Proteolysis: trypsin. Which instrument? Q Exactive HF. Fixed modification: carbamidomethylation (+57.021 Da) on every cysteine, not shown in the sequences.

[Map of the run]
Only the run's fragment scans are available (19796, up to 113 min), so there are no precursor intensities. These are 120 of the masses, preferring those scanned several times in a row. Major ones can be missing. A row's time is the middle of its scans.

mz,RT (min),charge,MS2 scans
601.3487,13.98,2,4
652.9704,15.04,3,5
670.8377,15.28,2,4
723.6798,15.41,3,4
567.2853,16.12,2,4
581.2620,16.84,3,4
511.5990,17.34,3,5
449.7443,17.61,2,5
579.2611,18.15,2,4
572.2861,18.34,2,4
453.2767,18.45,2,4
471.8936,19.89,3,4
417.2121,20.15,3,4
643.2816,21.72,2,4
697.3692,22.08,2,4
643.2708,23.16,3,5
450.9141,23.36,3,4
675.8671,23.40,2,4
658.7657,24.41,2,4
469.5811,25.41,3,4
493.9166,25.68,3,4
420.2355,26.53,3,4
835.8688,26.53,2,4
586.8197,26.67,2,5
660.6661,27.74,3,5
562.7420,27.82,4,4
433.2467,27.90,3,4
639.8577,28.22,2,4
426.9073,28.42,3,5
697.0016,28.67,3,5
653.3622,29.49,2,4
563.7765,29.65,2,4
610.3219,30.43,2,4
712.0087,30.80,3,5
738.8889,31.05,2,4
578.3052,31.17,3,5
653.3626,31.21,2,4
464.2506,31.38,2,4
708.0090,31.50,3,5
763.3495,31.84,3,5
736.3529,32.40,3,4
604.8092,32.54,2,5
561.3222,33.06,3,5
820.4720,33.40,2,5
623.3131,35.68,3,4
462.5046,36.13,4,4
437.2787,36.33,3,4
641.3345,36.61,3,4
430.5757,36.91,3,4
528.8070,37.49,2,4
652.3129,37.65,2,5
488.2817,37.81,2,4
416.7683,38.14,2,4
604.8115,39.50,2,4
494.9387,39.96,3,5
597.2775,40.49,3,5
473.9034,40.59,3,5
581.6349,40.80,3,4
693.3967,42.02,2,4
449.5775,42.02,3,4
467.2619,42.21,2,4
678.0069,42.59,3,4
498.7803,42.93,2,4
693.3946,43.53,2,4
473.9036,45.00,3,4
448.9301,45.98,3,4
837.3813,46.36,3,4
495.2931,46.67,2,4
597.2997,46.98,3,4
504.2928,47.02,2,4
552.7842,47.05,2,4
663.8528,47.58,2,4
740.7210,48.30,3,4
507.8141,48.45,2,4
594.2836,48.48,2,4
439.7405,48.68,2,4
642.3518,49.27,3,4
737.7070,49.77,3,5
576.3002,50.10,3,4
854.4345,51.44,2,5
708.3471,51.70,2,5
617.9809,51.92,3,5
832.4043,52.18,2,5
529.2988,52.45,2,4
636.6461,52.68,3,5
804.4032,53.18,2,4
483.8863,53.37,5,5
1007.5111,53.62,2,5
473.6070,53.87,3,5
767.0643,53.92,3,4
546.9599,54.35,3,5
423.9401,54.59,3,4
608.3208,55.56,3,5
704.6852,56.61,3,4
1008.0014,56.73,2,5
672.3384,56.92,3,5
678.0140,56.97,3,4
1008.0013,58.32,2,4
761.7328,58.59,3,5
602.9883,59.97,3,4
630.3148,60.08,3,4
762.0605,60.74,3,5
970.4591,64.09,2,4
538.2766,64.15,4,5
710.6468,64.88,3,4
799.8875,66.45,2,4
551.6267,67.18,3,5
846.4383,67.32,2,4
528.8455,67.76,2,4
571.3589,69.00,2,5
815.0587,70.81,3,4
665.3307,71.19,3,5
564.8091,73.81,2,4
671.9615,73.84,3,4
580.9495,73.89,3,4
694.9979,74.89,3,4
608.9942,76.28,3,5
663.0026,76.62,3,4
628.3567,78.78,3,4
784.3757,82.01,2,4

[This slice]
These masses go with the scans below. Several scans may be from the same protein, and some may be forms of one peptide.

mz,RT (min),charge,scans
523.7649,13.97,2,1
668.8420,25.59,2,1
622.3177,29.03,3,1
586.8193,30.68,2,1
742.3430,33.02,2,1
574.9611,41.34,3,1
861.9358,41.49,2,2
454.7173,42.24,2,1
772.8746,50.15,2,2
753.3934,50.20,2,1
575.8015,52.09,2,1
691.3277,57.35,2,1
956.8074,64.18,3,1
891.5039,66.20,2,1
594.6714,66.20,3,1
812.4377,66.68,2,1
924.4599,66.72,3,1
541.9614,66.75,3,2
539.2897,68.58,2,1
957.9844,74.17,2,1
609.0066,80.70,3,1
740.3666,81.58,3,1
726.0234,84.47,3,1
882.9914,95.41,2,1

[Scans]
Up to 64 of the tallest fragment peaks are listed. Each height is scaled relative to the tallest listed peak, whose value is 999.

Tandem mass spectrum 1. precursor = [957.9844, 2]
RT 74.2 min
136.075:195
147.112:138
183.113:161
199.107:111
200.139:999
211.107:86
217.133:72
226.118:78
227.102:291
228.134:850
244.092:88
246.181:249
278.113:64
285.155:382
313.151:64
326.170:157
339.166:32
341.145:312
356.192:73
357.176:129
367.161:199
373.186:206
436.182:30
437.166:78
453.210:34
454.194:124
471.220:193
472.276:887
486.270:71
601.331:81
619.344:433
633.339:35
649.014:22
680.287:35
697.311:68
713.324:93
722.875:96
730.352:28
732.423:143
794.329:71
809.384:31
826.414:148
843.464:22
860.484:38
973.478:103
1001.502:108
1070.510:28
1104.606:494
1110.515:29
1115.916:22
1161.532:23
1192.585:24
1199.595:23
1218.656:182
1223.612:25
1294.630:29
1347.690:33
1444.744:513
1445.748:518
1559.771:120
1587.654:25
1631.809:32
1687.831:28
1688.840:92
Explained peaks: 147.11 is y1, 246.18 is y2, 472.28 is y4, 619.34 is y5, 732.42 is y6, 860.48 is y7, 1104.61 is y9, 1218.66 is y10, 1347.69 is y11, 1444.74 is y12, 722.88 is y12(2+), 1559.77 is y13, 1687.83 is y15, 228.13 is b2, 285.16 is b3, 356.19 is b4, 471.22 is b5, 697.31 is b7, 601.33 is y5-H2O, 843.46 is y7-NH3, 211.11 is b2-NH3, 339.17 is b4-NH3, 453.21 is b5-H2O, 454.19 is b5-NH3, 680.29 is b7-NH3, 794.33 is b8-NH3, 200.14 is a2, 199.11 is int. PE-CO, 227.10 is int. PE, 244.09 is int. EN, 326.17 is int. PEV, 341.15 is int. PEN, 357.18 is int. LGAD, 373.19 is int. PFQ, 486.27 is int. PFQI, 633.34 is int. PFQIF, 713.32 is int. PENPFQ, 1445.75 is y12 isotope
Putative peptide: NLGADPENPFQIFPEVK (confident)

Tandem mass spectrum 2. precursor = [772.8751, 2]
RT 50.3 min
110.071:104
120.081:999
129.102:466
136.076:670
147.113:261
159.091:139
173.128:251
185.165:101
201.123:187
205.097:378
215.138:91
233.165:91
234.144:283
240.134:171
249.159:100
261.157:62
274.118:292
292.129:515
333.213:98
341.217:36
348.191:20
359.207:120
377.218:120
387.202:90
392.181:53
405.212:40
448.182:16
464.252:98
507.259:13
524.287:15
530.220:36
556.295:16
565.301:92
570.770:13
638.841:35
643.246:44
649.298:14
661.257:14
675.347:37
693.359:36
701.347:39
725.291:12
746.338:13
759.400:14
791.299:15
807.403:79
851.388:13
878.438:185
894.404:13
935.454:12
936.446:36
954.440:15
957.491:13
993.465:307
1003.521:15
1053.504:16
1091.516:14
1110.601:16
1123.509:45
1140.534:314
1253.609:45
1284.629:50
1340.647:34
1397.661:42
Explained peaks: 147.11 is y1, 234.14 is y2, 333.21 is y3, 464.25 is y4, 565.30 is y5, 693.36 is y6, 807.40 is y7, 878.44 is y8, 993.47 is y9, 1140.53 is y10, 570.77 is y10(2+), 1253.61 is y11, 1340.65 is y12, 1397.66 is y13, 205.10 is b2, 292.13 is b3, 405.21 is b4, 129.10 is y1-H2O, 675.35 is y6-H2O, 1123.51 is y10-NH3, 274.12 is b3-H2O, 387.20 is b4-H2O, 649.30 is b6-H2O, 377.22 is a4, 173.13 is int. SL-CO, 201.12 is int. SL, 233.17 is int. LF-CO, 261.16 is int. LF, 348.19 is int. SLF, 448.18 is int. FDAN, 120.08 is F immonium
Putative peptide: FGSLFDANQTMVSK (confident)

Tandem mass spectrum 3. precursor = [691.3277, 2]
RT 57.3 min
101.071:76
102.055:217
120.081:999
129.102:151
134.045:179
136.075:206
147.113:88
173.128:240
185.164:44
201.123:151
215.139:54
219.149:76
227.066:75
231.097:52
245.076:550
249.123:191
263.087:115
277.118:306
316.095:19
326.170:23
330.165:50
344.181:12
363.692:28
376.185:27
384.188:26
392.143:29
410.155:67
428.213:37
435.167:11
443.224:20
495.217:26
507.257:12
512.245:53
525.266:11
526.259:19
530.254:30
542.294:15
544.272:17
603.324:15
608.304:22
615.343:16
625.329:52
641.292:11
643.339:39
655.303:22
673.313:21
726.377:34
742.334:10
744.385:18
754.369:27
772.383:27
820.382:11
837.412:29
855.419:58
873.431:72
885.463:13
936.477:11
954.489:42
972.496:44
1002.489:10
Explained peaks: 134.05 is y1, 263.09 is y2, 410.16 is y3, 201.12 is b2, 530.25 is b6, 643.34 is b7, 744.39 is b8, 873.43 is b9, 972.50 is b10, 245.08 is y2-H2O, 392.14 is y3-H2O, 384.19 is b5-H2O, 512.25 is b6-H2O, 625.33 is b7-H2O, 726.38 is b8-H2O, 855.42 is b9-H2O, 954.49 is b10-H2O, 173.13 is a2, 615.34 is a7, 215.14 is int. IT, 231.10 is int. TE, 249.12 is int. FE-CO, 277.12 is int. FE, 326.17 is int. ITE-H2O, 330.17 is int. TEV, 344.18 is int. ITE, 376.19 is int. EVF, 101.07 is Q immonium, 102.06 is E immonium, 120.08 is F immonium
Putative peptide: TVGSGQITEVFED (confident)

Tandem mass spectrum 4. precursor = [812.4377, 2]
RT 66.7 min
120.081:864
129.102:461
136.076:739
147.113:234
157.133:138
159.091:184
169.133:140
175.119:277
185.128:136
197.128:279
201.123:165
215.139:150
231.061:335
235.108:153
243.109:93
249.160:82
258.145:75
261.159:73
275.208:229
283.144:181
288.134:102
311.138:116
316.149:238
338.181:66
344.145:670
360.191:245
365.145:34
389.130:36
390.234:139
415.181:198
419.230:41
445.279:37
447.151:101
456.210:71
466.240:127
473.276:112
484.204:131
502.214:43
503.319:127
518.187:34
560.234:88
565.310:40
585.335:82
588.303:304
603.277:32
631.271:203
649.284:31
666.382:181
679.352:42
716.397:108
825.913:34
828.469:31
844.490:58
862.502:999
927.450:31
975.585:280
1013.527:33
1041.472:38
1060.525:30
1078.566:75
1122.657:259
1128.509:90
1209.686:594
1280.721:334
Explained peaks: 147.11 is y1, 275.21 is y2, 390.23 is y3, 503.32 is y4, 666.38 is y5, 862.50 is y7, 975.59 is y8, 1122.66 is y9, 1209.69 is y10, 1280.72 is y11, 231.06 is b2, 344.15 is b3, 415.18 is b4, 502.21 is b5, 649.28 is b6, 129.10 is y1-H2O, 844.49 is y7-H2O, 484.20 is b5-H2O, 631.27 is b6-H2O, 316.15 is a3, 157.13 is int. IA-CO, 169.13 is int. PV-CO, 185.13 is int. IA, 197.13 is int. PV, 235.11 is int. SF, 261.16 is int. FL, 360.19 is int. PVY, 419.23 is int. IASF, 473.28 is int. LPVY, 588.30 is int. PVYLD, 716.40 is int. PVYLDK, 120.08 is F immonium, 136.08 is Y immonium
Putative peptide: DDIASFLPVYLDKK (confident)

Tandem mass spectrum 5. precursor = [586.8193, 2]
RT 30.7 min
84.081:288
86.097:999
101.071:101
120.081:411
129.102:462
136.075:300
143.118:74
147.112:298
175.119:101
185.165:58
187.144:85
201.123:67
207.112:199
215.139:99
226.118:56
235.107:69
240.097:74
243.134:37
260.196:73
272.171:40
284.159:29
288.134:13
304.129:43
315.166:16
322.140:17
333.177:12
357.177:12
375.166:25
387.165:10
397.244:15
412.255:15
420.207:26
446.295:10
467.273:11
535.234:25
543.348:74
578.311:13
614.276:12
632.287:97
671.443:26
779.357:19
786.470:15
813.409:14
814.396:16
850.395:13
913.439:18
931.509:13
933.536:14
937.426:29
Explained peaks: 147.11 is y1, 260.20 is y2, 446.30 is y4, 543.35 is y5, 671.44 is y6, 786.47 is y7, 933.54 is y8, 467.27 is y8(2+), 240.10 is b2, 387.17 is b3, 913.44 is b8, 129.10 is y1-H2O, 284.16 is int. PSV, 397.24 is int. PSVL, 412.26 is int. KPSV, 84.08 is K-NH3 immonium, 86.10 is L/I immonium, 101.07 is Q immonium, 120.08 is F immonium
Putative peptide: [Gln->pyro-Glu]-QQFDKPSVLK (confident)

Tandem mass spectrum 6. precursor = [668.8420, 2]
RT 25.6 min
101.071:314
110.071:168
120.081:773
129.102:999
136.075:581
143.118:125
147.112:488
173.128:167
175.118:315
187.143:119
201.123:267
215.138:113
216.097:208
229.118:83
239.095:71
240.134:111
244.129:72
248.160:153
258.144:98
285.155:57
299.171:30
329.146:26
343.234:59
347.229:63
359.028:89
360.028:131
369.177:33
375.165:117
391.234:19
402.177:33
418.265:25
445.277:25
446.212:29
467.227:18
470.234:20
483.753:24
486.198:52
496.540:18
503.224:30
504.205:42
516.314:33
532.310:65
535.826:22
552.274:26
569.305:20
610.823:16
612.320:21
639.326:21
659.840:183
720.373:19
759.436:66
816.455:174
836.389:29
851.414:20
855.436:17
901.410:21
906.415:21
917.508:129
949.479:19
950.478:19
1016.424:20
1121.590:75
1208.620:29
Explained peaks: 147.11 is y1, 248.16 is y2, 347.23 is y3, 418.27 is y4, 532.31 is y5, 759.44 is y8, 816.46 is y9, 917.51 is y10, 1121.59 is y12, 1208.62 is y13, 216.10 is b2, 129.10 is y1-H2O, 402.18 is b4-H2O, 503.22 is b5-H2O, 504.21 is b5-NH3, 901.41 is b10-H2O, 101.07 is a1, 659.84 is p-H2O(2+), 285.16 is int. GIN, 299.17 is int. INA, 120.08 is F immonium
Putative peptide: QSGFTGGGINAVTK (fairly confident)

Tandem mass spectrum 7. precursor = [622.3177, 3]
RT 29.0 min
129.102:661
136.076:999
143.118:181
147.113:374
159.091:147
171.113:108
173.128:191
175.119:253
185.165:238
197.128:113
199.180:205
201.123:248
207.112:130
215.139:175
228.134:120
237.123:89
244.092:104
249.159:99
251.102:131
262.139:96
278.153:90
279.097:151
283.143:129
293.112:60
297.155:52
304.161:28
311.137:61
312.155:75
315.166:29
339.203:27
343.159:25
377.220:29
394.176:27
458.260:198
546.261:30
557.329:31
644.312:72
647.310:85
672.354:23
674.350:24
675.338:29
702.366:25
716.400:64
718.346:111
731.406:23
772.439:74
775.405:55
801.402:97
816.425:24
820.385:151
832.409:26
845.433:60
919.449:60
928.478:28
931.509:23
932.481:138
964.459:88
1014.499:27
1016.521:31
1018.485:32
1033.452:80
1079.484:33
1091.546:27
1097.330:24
Explained peaks: 147.11 is y1, 278.15 is y2, 377.22 is y3, 820.39 is y7, 919.45 is y8, 1091.55 is y10, 845.43 is b9, 129.10 is y1-H2O, 928.48 is b10-H2O
Putative peptide: KSDISGSVATVDQEAVMK (fairly confident)

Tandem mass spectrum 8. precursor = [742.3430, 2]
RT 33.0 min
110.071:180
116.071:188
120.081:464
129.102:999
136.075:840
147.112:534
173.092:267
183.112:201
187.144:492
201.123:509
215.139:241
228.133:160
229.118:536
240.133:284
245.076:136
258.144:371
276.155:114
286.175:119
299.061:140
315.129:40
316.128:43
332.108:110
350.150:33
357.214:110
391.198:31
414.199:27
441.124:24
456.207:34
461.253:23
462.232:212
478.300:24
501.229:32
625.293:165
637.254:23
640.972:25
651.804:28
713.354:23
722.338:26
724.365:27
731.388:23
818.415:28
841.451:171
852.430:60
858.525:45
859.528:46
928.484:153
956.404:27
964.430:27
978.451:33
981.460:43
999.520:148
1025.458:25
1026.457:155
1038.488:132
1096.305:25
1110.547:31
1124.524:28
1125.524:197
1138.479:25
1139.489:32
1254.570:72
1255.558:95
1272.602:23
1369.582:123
Explained peaks: 147.11 is y1, 276.16 is y2, 462.23 is y3, 625.29 is y4, 724.37 is y5, 852.43 is y6, 981.46 is y7, 1038.49 is y8, 1125.52 is y9, 1254.57 is y10, 1369.58 is y11, 229.12 is b2, 129.10 is y1-H2O, 258.14 is y2-H2O, 964.43 is y7-NH3, 201.12 is a2, 228.13 is int. QV, 245.08 is int. DE, 315.13 is int. GEQ, 316.13 is int. WE, 332.11 is int. DES, 350.15 is int. YW, 391.20 is int. QVY, 414.20 is int. GEQV, 136.08 is Y immonium
Putative peptide: IDESGEQVYWEK picked at isotope +1 (confident)

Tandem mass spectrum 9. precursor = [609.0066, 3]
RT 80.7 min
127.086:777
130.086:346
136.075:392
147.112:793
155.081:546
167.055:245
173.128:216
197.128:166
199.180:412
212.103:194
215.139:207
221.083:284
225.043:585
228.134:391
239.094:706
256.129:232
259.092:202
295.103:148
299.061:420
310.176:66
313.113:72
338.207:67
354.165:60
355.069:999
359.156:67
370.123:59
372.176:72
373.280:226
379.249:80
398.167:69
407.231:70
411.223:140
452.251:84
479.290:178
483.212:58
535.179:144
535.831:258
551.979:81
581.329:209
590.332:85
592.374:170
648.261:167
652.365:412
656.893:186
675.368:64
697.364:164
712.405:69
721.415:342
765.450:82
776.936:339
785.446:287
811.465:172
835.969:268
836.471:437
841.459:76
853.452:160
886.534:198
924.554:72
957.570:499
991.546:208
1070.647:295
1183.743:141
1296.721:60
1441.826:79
Explained peaks: 147.11 is y1, 373.28 is y3, 379.25 is y6(2+), 886.53 is y7, 957.57 is y8, 479.29 is y8(2+), 1070.65 is y9, 535.83 is y9(2+), 1183.74 is y10, 592.37 is y10(2+), 656.89 is y11(2+), 1441.83 is y12, 721.42 is y12(2+), 785.45 is y13(2+), 835.97 is y14(2+), 155.08 is b2, 256.13 is b3, 130.09 is y1-NH3, 712.41 is y12-H2O(2+), 776.94 is y13-NH3(2+), 127.09 is a2, 228.13 is a3, 259.09 is int. EE, 354.17 is int. EEL-H2O, 359.16 is int. TQE, 372.18 is int. EEL, 836.47 is y14(2+) isotope
Putative peptide: GPTQEELLAEIRDLLK (confident)

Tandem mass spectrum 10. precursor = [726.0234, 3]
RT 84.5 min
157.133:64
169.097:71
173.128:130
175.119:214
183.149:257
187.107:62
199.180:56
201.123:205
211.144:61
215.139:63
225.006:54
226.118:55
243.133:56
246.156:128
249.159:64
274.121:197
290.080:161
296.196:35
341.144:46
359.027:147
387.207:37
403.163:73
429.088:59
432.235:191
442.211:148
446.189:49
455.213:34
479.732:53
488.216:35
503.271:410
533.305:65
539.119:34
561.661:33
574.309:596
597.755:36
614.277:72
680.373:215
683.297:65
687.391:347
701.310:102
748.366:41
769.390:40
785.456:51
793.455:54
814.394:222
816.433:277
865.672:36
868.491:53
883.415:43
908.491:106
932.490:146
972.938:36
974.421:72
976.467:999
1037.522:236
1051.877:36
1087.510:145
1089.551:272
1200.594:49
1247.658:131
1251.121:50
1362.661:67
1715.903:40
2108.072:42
Explained peaks: 175.12 is y1, 246.16 is y2, 432.24 is y3, 503.27 is y4, 574.31 is y5, 687.39 is y6, 816.43 is y7, 976.47 is y8, 1089.55 is y9, 1362.66 is y11, 446.19 is b4, 614.28 is b6, 701.31 is b7, 814.39 is b8, 974.42 is b9, 1087.51 is b10, 1200.59 is b11, 479.73 is y8-H2O(2+), 226.12 is b2-H2O, 341.14 is b3-H2O, 683.30 is b7-H2O, 169.10 is int. PA, 173.13 is int. SI-CO, 201.12 is int. SI, 215.14 is int. EI-CO, 243.13 is int. EI, 274.12 is int. IC, 290.08 is int. CE, 387.21 is int. ICL, 403.16 is int. ICE
Putative peptide: DKDSPASICLICEIAAWAR (confident)

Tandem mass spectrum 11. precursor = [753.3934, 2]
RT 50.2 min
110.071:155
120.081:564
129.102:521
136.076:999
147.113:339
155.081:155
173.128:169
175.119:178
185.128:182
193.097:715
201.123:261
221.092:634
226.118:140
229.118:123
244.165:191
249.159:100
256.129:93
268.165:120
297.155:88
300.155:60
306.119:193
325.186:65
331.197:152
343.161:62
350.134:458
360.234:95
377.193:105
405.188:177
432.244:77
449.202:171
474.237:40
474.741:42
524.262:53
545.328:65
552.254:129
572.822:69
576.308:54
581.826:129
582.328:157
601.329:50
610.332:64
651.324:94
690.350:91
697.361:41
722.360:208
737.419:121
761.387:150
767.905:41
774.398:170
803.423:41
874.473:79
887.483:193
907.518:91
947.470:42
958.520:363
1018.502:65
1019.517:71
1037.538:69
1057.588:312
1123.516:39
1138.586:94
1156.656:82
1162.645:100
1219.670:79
Explained peaks: 147.11 is y1, 244.17 is y2, 331.20 is y3, 432.24 is y4, 545.33 is y5, 774.40 is y7, 887.48 is y8, 958.52 is y9, 1057.59 is y10, 1156.66 is y11, 221.09 is b2, 350.13 is b3, 449.20 is b4, 129.10 is y1-H2O, 193.10 is a2, 185.13 is int. AI, 201.12 is int. EV-CO, 229.12 is int. EV, 343.16 is int. IND, 136.08 is Y immonium
Putative peptide: GYEVVAINDLTSPK (confident)

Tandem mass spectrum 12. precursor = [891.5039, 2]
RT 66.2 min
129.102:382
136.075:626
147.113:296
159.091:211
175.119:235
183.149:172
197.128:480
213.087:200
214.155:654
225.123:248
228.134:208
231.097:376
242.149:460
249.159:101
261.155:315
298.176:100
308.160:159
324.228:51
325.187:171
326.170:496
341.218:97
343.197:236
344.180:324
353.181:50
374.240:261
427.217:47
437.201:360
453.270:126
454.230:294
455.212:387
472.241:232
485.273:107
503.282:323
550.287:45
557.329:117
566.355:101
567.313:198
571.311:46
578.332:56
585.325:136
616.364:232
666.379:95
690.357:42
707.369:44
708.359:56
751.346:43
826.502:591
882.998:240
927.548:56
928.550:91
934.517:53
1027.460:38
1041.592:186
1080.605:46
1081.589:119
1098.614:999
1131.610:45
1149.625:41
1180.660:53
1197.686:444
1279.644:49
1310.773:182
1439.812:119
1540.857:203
Explained peaks: 147.11 is y1, 261.16 is y2, 374.24 is y3, 503.28 is y4, 616.36 is y5, 826.50 is y7, 927.55 is y8, 1041.59 is y9, 1098.61 is y10, 1197.69 is y11, 1310.77 is y12, 1439.81 is y13, 1540.86 is y14, 242.15 is b2, 343.20 is b3, 472.24 is b4, 585.33 is b5, 129.10 is y1-H2O, 485.27 is y4-H2O, 1080.61 is y10-H2O, 1081.59 is y10-NH3, 1180.66 is y11-NH3, 225.12 is b2-NH3, 325.19 is b3-H2O, 326.17 is b3-NH3, 454.23 is b4-H2O, 455.21 is b4-NH3, 567.31 is b5-H2O, 666.38 is b6-H2O, 214.16 is a2, 557.33 is a5, 883.00 is p-NH3(2+), 213.09 is int. TE-H2O, 228.13 is int. LN, 231.10 is int. TE, 324.23 is int. PLL, 344.18 is int. LTE, 453.27 is int. PLLE, 566.36 is int. PLLEL
Putative peptide: QLTELVGNTPLLELNK (confident)

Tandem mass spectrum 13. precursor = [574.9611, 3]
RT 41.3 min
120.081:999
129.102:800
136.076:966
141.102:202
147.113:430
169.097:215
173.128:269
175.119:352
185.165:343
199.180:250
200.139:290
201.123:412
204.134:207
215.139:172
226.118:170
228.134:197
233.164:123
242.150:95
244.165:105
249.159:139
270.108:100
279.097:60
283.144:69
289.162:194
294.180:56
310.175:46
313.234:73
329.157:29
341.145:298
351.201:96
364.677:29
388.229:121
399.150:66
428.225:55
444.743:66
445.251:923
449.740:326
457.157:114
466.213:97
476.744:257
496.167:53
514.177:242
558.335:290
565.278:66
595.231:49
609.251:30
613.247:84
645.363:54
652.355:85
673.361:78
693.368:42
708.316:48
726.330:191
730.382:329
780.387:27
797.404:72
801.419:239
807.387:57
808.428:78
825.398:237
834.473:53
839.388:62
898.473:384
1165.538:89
Explained peaks: 175.12 is y1, 289.16 is y3, 388.23 is y4, 445.25 is y5, 558.34 is y6, 673.36 is y7, 730.38 is y8, 801.42 is y9, 898.47 is y10, 449.74 is y10(2+), 726.33 is b7, 825.40 is b8, 1165.54 is b12, 428.23 is y5-NH3, 708.32 is b7-H2O, 807.39 is b8-H2O, 185.17 is a2, 797.40 is a8, 226.12 is int. PAG, 270.11 is int. GPD, 341.15 is int. PAGD, 399.15 is int. GPDE, 457.16 is int. PDED
Putative peptide: VIGPDEDVPAGDIGVGGR (confident)

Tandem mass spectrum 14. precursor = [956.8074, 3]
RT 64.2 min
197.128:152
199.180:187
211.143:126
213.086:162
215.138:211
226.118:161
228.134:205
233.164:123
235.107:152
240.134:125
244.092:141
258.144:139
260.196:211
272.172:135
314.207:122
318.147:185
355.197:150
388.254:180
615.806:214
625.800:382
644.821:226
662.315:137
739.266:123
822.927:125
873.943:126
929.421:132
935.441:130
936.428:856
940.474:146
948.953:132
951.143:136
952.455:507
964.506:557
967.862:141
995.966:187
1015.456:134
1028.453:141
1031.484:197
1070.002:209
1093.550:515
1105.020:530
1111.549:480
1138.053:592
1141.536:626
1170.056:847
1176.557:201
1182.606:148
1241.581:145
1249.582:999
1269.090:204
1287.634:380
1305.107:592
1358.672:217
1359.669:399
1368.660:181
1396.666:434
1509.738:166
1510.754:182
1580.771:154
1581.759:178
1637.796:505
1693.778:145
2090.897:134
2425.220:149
Explained peaks: 260.20 is y2, 388.25 is y4, 964.51 is y10, 1093.55 is y11, 615.81 is y12(2+), 1287.63 is y13, 1358.67 is y14, 1031.48 is b8, 1249.58 is b10, 1396.67 is b11, 1509.74 is b12, 1580.77 is b13, 1637.80 is b14, 952.46 is b16(2+), 995.97 is b17(2+), 1105.02 is b19(2+), 1269.09 is b23(2+), 314.21 is y3-NH3, 1368.66 is y25-H2O(2+), 199.18 is a2, 235.11 is int. SF, 1359.67 is y14 isotope
Putative peptide: LLREETECFAFLAGHESFAAAEGAIK picked at isotope +1 (confident)

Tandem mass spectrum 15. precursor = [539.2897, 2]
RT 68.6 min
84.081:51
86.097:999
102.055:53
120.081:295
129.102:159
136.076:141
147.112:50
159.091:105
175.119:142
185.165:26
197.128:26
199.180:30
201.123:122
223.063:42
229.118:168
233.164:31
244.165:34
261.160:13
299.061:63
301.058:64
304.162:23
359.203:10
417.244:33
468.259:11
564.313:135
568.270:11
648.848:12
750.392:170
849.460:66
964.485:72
Explained peaks: 175.12 is y1, 304.16 is y2, 417.24 is y3, 564.31 is y4, 750.39 is y5, 849.46 is y6, 964.49 is y7, 229.12 is b2, 201.12 is a2, 233.16 is int. FL-CO, 261.16 is int. FL, 86.10 is L/I immonium, 102.06 is E immonium, 120.08 is F immonium, 159.09 is W immonium
Putative peptide: IDVWFLER (confident)

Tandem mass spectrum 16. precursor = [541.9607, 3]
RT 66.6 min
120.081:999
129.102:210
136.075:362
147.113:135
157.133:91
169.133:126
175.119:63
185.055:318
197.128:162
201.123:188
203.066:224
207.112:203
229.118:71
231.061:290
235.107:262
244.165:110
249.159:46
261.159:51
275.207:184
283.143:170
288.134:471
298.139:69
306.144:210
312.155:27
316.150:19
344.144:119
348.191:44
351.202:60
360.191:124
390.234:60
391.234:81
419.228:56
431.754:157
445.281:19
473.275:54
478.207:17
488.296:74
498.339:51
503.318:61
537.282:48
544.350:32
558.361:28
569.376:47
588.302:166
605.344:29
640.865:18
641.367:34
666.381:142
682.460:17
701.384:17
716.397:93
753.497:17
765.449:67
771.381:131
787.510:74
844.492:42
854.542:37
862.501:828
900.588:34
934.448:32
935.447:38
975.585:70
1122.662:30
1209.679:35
Same neutral mass as scan 4, in a different charge state and at about the same time. Recurring here: that scan's y2, y3, y4, y5, y7, y8, y9 and y10.
Explained peaks: 147.11 is y1, 275.21 is y2, 390.23 is y3, 503.32 is y4, 666.38 is y5, 765.45 is y6, 862.50 is y7, 431.75 is y7(2+), 975.59 is y8, 488.30 is y8(2+), 1122.66 is y9, 1209.68 is y10, 605.34 is y10(2+), 640.87 is y11(2+), 231.06 is b2, 344.14 is b3, 129.10 is y1-H2O, 844.49 is y7-H2O, 203.07 is a2, 316.15 is a3, 169.13 is int. PV-CO, 197.13 is int. PV, 201.12 is int. DI-CO, 207.11 is int. SF-CO, 229.12 is int. DI, 235.11 is int. SF, 261.16 is int. FL, 288.13 is int. ASF-H2O, 306.14 is int. ASF, 348.19 is int. SFL, 360.19 is int. PVY, 419.23 is int. IASF, 473.28 is int. LPVY, 588.30 is int. PVYLD, 716.40 is int. PVYLDK, 120.08 is F immonium, 136.08 is Y immonium
Putative peptide: DDIASFLPVYLDKK (confident)

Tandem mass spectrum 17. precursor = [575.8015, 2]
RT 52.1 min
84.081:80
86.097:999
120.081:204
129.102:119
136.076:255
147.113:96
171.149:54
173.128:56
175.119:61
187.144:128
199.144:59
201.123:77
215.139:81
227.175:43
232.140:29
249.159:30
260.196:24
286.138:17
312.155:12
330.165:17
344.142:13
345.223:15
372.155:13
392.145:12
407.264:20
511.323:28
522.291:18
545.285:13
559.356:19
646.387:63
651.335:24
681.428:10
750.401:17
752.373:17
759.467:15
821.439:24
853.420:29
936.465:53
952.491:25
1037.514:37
Explained peaks: 147.11 is y1, 260.20 is y2, 407.26 is y3, 522.29 is y4, 651.34 is y5, 750.40 is y6, 821.44 is y7, 936.47 is y8, 1037.51 is y9, 215.14 is b2, 330.17 is b3, 129.10 is y1-H2O, 312.16 is b3-H2O, 187.14 is a2, 286.14 is int. DAV, 344.14 is int. VED, 392.15 is int. EDF, 84.08 is K-NH3 immonium, 86.10 is L/I immonium, 120.08 is F immonium
Putative peptide: ITDAVEDFLK (confident)

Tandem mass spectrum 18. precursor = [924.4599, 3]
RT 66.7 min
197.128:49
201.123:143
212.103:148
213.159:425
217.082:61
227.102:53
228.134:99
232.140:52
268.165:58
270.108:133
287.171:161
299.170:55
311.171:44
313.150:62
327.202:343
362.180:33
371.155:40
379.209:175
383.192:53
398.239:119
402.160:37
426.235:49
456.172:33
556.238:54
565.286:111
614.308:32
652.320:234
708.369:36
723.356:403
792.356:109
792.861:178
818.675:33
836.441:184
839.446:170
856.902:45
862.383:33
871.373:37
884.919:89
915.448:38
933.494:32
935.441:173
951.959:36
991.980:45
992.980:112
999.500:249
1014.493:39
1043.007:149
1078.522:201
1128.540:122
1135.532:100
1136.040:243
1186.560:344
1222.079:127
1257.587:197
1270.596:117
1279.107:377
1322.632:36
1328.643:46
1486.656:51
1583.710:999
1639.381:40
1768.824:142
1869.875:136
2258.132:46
Explained peaks: 232.14 is y2, 379.21 is y3, 565.29 is y4, 652.32 is y5, 723.36 is y6, 362.18 is y6(2+), 836.44 is y7, 999.50 is y8, 1128.54 is y9, 1257.59 is y10, 1486.66 is y12, 1583.71 is y13, 792.36 is y13(2+), 1768.82 is y15, 884.92 is y15(2+), 1869.88 is y16, 935.44 is y16(2+), 991.98 is y17(2+), 1135.53 is y20(2+), 213.16 is b2, 327.20 is b3, 398.24 is b4, 614.31 is b6, 1014.49 is b19-H2O(2+), 212.10 is int. PN, 217.08 is int. TD, 287.17 is int. TGK, 402.16 is int. NATD, 456.17 is int. PNDE, 792.86 is y13(2+) isotope, 1136.04 is y20(2+) isotope
Putative peptide: LVNATDATLTGKPNDEEYLASWFGR picked at isotope +3 (confident)

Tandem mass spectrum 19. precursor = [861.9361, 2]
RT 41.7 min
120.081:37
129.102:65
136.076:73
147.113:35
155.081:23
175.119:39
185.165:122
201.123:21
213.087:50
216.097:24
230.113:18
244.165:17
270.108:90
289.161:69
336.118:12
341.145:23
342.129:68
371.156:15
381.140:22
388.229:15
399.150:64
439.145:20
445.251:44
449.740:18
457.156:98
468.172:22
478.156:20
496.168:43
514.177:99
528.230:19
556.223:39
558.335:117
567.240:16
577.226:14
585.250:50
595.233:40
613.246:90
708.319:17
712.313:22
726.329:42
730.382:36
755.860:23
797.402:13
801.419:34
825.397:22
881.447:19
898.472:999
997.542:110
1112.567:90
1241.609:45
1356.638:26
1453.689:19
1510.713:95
The same neutral mass as scan 13, in a different charge state and at about the same time. The peaks in common include that scan's y3, y4, y5, y6, y8, y9, y10 and y10(2+).
Explained peaks: 175.12 is y1, 289.16 is y3, 388.23 is y4, 445.25 is y5, 558.34 is y6, 730.38 is y8, 801.42 is y9, 898.47 is y10, 449.74 is y10(2+), 997.54 is y11, 1112.57 is y12, 1241.61 is y13, 1356.64 is y14, 1453.69 is y15, 1510.71 is y16, 755.86 is y16(2+), 726.33 is b7, 825.40 is b8, 881.45 is y10-NH3, 708.32 is b7-H2O, 185.17 is a2, 797.40 is a8, 155.08 is int. GP, 213.09 is int. PD, 270.11 is int. GPD, 341.15 is int. PAGD, 342.13 is int. PDE, 399.15 is int. GPDE, 457.16 is int. PDED, 556.22 is int. PDEDV
Putative peptide: VIGPDEDVPAGDIGVGGR (confident)

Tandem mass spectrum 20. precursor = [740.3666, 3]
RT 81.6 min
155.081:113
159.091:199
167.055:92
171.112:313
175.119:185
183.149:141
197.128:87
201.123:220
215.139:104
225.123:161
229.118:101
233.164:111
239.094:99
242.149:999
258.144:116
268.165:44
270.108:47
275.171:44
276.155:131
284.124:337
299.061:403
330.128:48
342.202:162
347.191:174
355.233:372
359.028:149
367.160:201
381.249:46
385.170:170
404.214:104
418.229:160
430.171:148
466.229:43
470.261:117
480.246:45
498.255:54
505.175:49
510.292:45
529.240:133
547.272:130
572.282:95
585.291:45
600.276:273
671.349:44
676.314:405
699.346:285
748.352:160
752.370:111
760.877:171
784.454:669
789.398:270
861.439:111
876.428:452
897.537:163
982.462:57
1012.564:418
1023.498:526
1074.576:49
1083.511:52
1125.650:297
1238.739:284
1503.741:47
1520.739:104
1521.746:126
Explained peaks: 276.16 is y2, 347.19 is y3, 418.23 is y4, 547.27 is y5, 676.31 is y6, 789.40 is y7, 876.43 is y8, 1023.50 is y9, 1520.74 is y14, 760.88 is y14(2+), 171.11 is b2, 242.15 is b3, 600.28 is b6, 699.35 is b7, 982.46 is b10, 1083.51 is b11, 258.14 is y2-H2O, 752.37 is y14-NH3(2+), 572.28 is a6, 671.35 is a7, 155.08 is int. PG, 197.13 is int. VP, 201.12 is int. SI, 215.14 is int. TL, 284.12 is int. PGE, 330.13 is int. EEA, 385.17 is int. PGET, 430.17 is int. ADGW, 498.26 is int. PGETL, 159.09 is W immonium, 1521.75 is y14 isotope
Putative peptide: AVADGWVPGETLFSIEEAAEK (confident)

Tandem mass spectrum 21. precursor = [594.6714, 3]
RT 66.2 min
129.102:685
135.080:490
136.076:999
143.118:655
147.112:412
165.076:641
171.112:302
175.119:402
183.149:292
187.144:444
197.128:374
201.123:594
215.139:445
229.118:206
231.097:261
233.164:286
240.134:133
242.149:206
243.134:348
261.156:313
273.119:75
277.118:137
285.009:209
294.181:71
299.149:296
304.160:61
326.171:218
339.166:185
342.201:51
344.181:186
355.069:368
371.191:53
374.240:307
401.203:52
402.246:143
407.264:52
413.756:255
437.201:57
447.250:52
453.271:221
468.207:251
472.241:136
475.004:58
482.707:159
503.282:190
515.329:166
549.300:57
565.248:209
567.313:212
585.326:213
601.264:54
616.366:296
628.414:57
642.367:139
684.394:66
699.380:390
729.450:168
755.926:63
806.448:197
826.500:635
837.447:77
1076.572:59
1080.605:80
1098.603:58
Same neutral mass as scan 12, in a different charge state and at about the same time. Recurring here: scan 12's b5, y1, y2, y3, y4, y5, y7 and y10.
Explained peaks: 147.11 is y1, 261.16 is y2, 374.24 is y3, 503.28 is y4, 616.37 is y5, 729.45 is y6, 826.50 is y7, 413.76 is y7(2+), 1098.60 is y10, 242.15 is b2, 472.24 is b4, 585.33 is b5, 684.39 is b6, 129.10 is y1-H2O, 1080.61 is y10-H2O, 326.17 is b3-NH3, 567.31 is b5-H2O, 837.45 is b8-H2O, 273.12 is int. GNT, 342.20 is int. ELV, 344.18 is int. LTE, 453.27 is int. PLLE
Putative peptide: QLTELVGNTPLLELNK (confident)

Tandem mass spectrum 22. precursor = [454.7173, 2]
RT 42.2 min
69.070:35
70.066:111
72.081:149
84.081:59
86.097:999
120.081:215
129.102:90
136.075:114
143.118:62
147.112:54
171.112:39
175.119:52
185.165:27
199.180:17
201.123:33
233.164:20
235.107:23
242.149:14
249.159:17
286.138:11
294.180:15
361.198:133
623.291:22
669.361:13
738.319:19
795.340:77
Explained peaks: 175.12 is y1, 361.20 is y2, 623.29 is y4, 738.32 is y5, 795.34 is y6, 171.11 is b2, 286.14 is b3, 143.12 is a2, 86.10 is L/I immonium, 120.08 is F immonium
Putative peptide: IGDFDWR (confident)

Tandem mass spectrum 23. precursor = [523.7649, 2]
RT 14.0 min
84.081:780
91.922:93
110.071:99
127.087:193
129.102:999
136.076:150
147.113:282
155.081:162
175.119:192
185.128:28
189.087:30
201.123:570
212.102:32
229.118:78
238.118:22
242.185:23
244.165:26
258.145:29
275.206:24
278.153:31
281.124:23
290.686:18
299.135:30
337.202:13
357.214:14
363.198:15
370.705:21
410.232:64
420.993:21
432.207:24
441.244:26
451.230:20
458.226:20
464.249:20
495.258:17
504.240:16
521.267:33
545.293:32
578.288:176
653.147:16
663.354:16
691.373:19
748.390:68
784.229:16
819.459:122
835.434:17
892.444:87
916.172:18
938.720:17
Explained peaks: 175.12 is y1, 363.20 is y3, 464.25 is y4, 521.27 is y5, 578.29 is y6, 691.37 is y7, 748.39 is y8, 835.43 is y9, 892.44 is y10, 495.26 is y11(2+), 155.08 is b2, 212.10 is b3, 299.14 is b4, 504.24 is y5-NH3, 281.12 is b4-H2O, 451.23 is b6-H2O, 127.09 is a2, 258.15 is int. SGL
Putative peptide: GPGSGLGGTSTR (confident)

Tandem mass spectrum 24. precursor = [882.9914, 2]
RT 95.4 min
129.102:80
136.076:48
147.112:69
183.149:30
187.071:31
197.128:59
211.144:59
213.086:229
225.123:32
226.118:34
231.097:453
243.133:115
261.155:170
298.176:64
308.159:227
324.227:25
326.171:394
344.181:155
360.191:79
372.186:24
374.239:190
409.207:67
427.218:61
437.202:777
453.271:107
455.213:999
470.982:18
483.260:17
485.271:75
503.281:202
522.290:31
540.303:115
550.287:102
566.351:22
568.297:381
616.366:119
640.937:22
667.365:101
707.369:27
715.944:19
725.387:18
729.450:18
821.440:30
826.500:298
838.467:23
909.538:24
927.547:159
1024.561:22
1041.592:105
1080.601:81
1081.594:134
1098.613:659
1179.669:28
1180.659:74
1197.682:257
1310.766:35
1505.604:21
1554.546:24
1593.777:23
Against scan 21, this peptide measures about 17.02 Da lighter. Shared peaks include that scan's y1, y2, y3, y4, y5, y6, y7 and y10. Shifted by that mass: scan 21's b2 to 225.12, b4 to 455.21, b5 to 568.30, b6 to 667.37.
Explained peaks: 147.11 is y1, 261.16 is y2, 374.24 is y3, 503.28 is y4, 616.37 is y5, 729.45 is y6, 826.50 is y7, 927.55 is y8, 1041.59 is y9, 1098.61 is y10, 1197.68 is y11, 1310.77 is y12, 225.12 is b2, 326.17 is b3, 455.21 is b4, 568.30 is b5, 667.37 is b6, 129.10 is y1-H2O, 485.27 is y4-H2O, 909.54 is y8-H2O, 1024.56 is y9-NH3, 1080.60 is y10-H2O, 1081.59 is y10-NH3, 1179.67 is y11-H2O, 1180.66 is y11-NH3, 308.16 is b3-H2O, 437.20 is b4-H2O, 550.29 is b5-H2O, 197.13 is a2, 298.18 is a3, 427.22 is a4, 540.30 is a5, 183.15 is int. PL-CO, 211.14 is int. PL, 213.09 is int. TE-H2O, 231.10 is int. TE, 243.13 is int. EL, 324.23 is int. PLL, 344.18 is int. LTE, 372.19 is int. VGNT, 453.27 is int. PLLE, 566.35 is int. PLLEL
Putative peptide: [Gln->pyro-Glu]-QLTELVGNTPLLELNK (confident)

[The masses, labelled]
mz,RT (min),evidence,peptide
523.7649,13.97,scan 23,GPGSGLGGTSTR
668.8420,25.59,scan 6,QSGFTGGGINAVTK
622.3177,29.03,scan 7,KSDISGSVATVDQEAVMK
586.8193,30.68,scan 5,[Gln->pyro-Glu]-QQFDKPSVLK
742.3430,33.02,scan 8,IDESGEQVYWEK picked at isotope +1
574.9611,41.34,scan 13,VIGPDEDVPAGDIGVGGR
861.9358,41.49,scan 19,VIGPDEDVPAGDIGVGGR
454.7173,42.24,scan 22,IGDFDWR
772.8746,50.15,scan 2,FGSLFDANQTMVSK
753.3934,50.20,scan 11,GYEVVAINDLTSPK
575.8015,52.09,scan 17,ITDAVEDFLK
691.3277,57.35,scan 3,TVGSGQITEVFED
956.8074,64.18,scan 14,LLREETECFAFLAGHESFAAAEGAIK picked at isotope +1
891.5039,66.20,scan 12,QLTELVGNTPLLELNK
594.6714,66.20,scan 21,QLTELVGNTPLLELNK
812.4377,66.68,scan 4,DDIASFLPVYLDKK
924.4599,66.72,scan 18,LVNATDATLTGKPNDEEYLASWFGR picked at isotope +3
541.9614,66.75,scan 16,DDIASFLPVYLDKK
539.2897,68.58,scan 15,IDVWFLER
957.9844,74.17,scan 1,NLGADPENPFQIFPEVK
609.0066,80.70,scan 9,GPTQEELLAEIRDLLK
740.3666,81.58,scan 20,AVADGWVPGETLFSIEEAAEK
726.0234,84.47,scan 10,DKDSPASICLICEIAAWAR
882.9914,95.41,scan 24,[Gln->pyro-Glu]-QLTELVGNTPLLELNK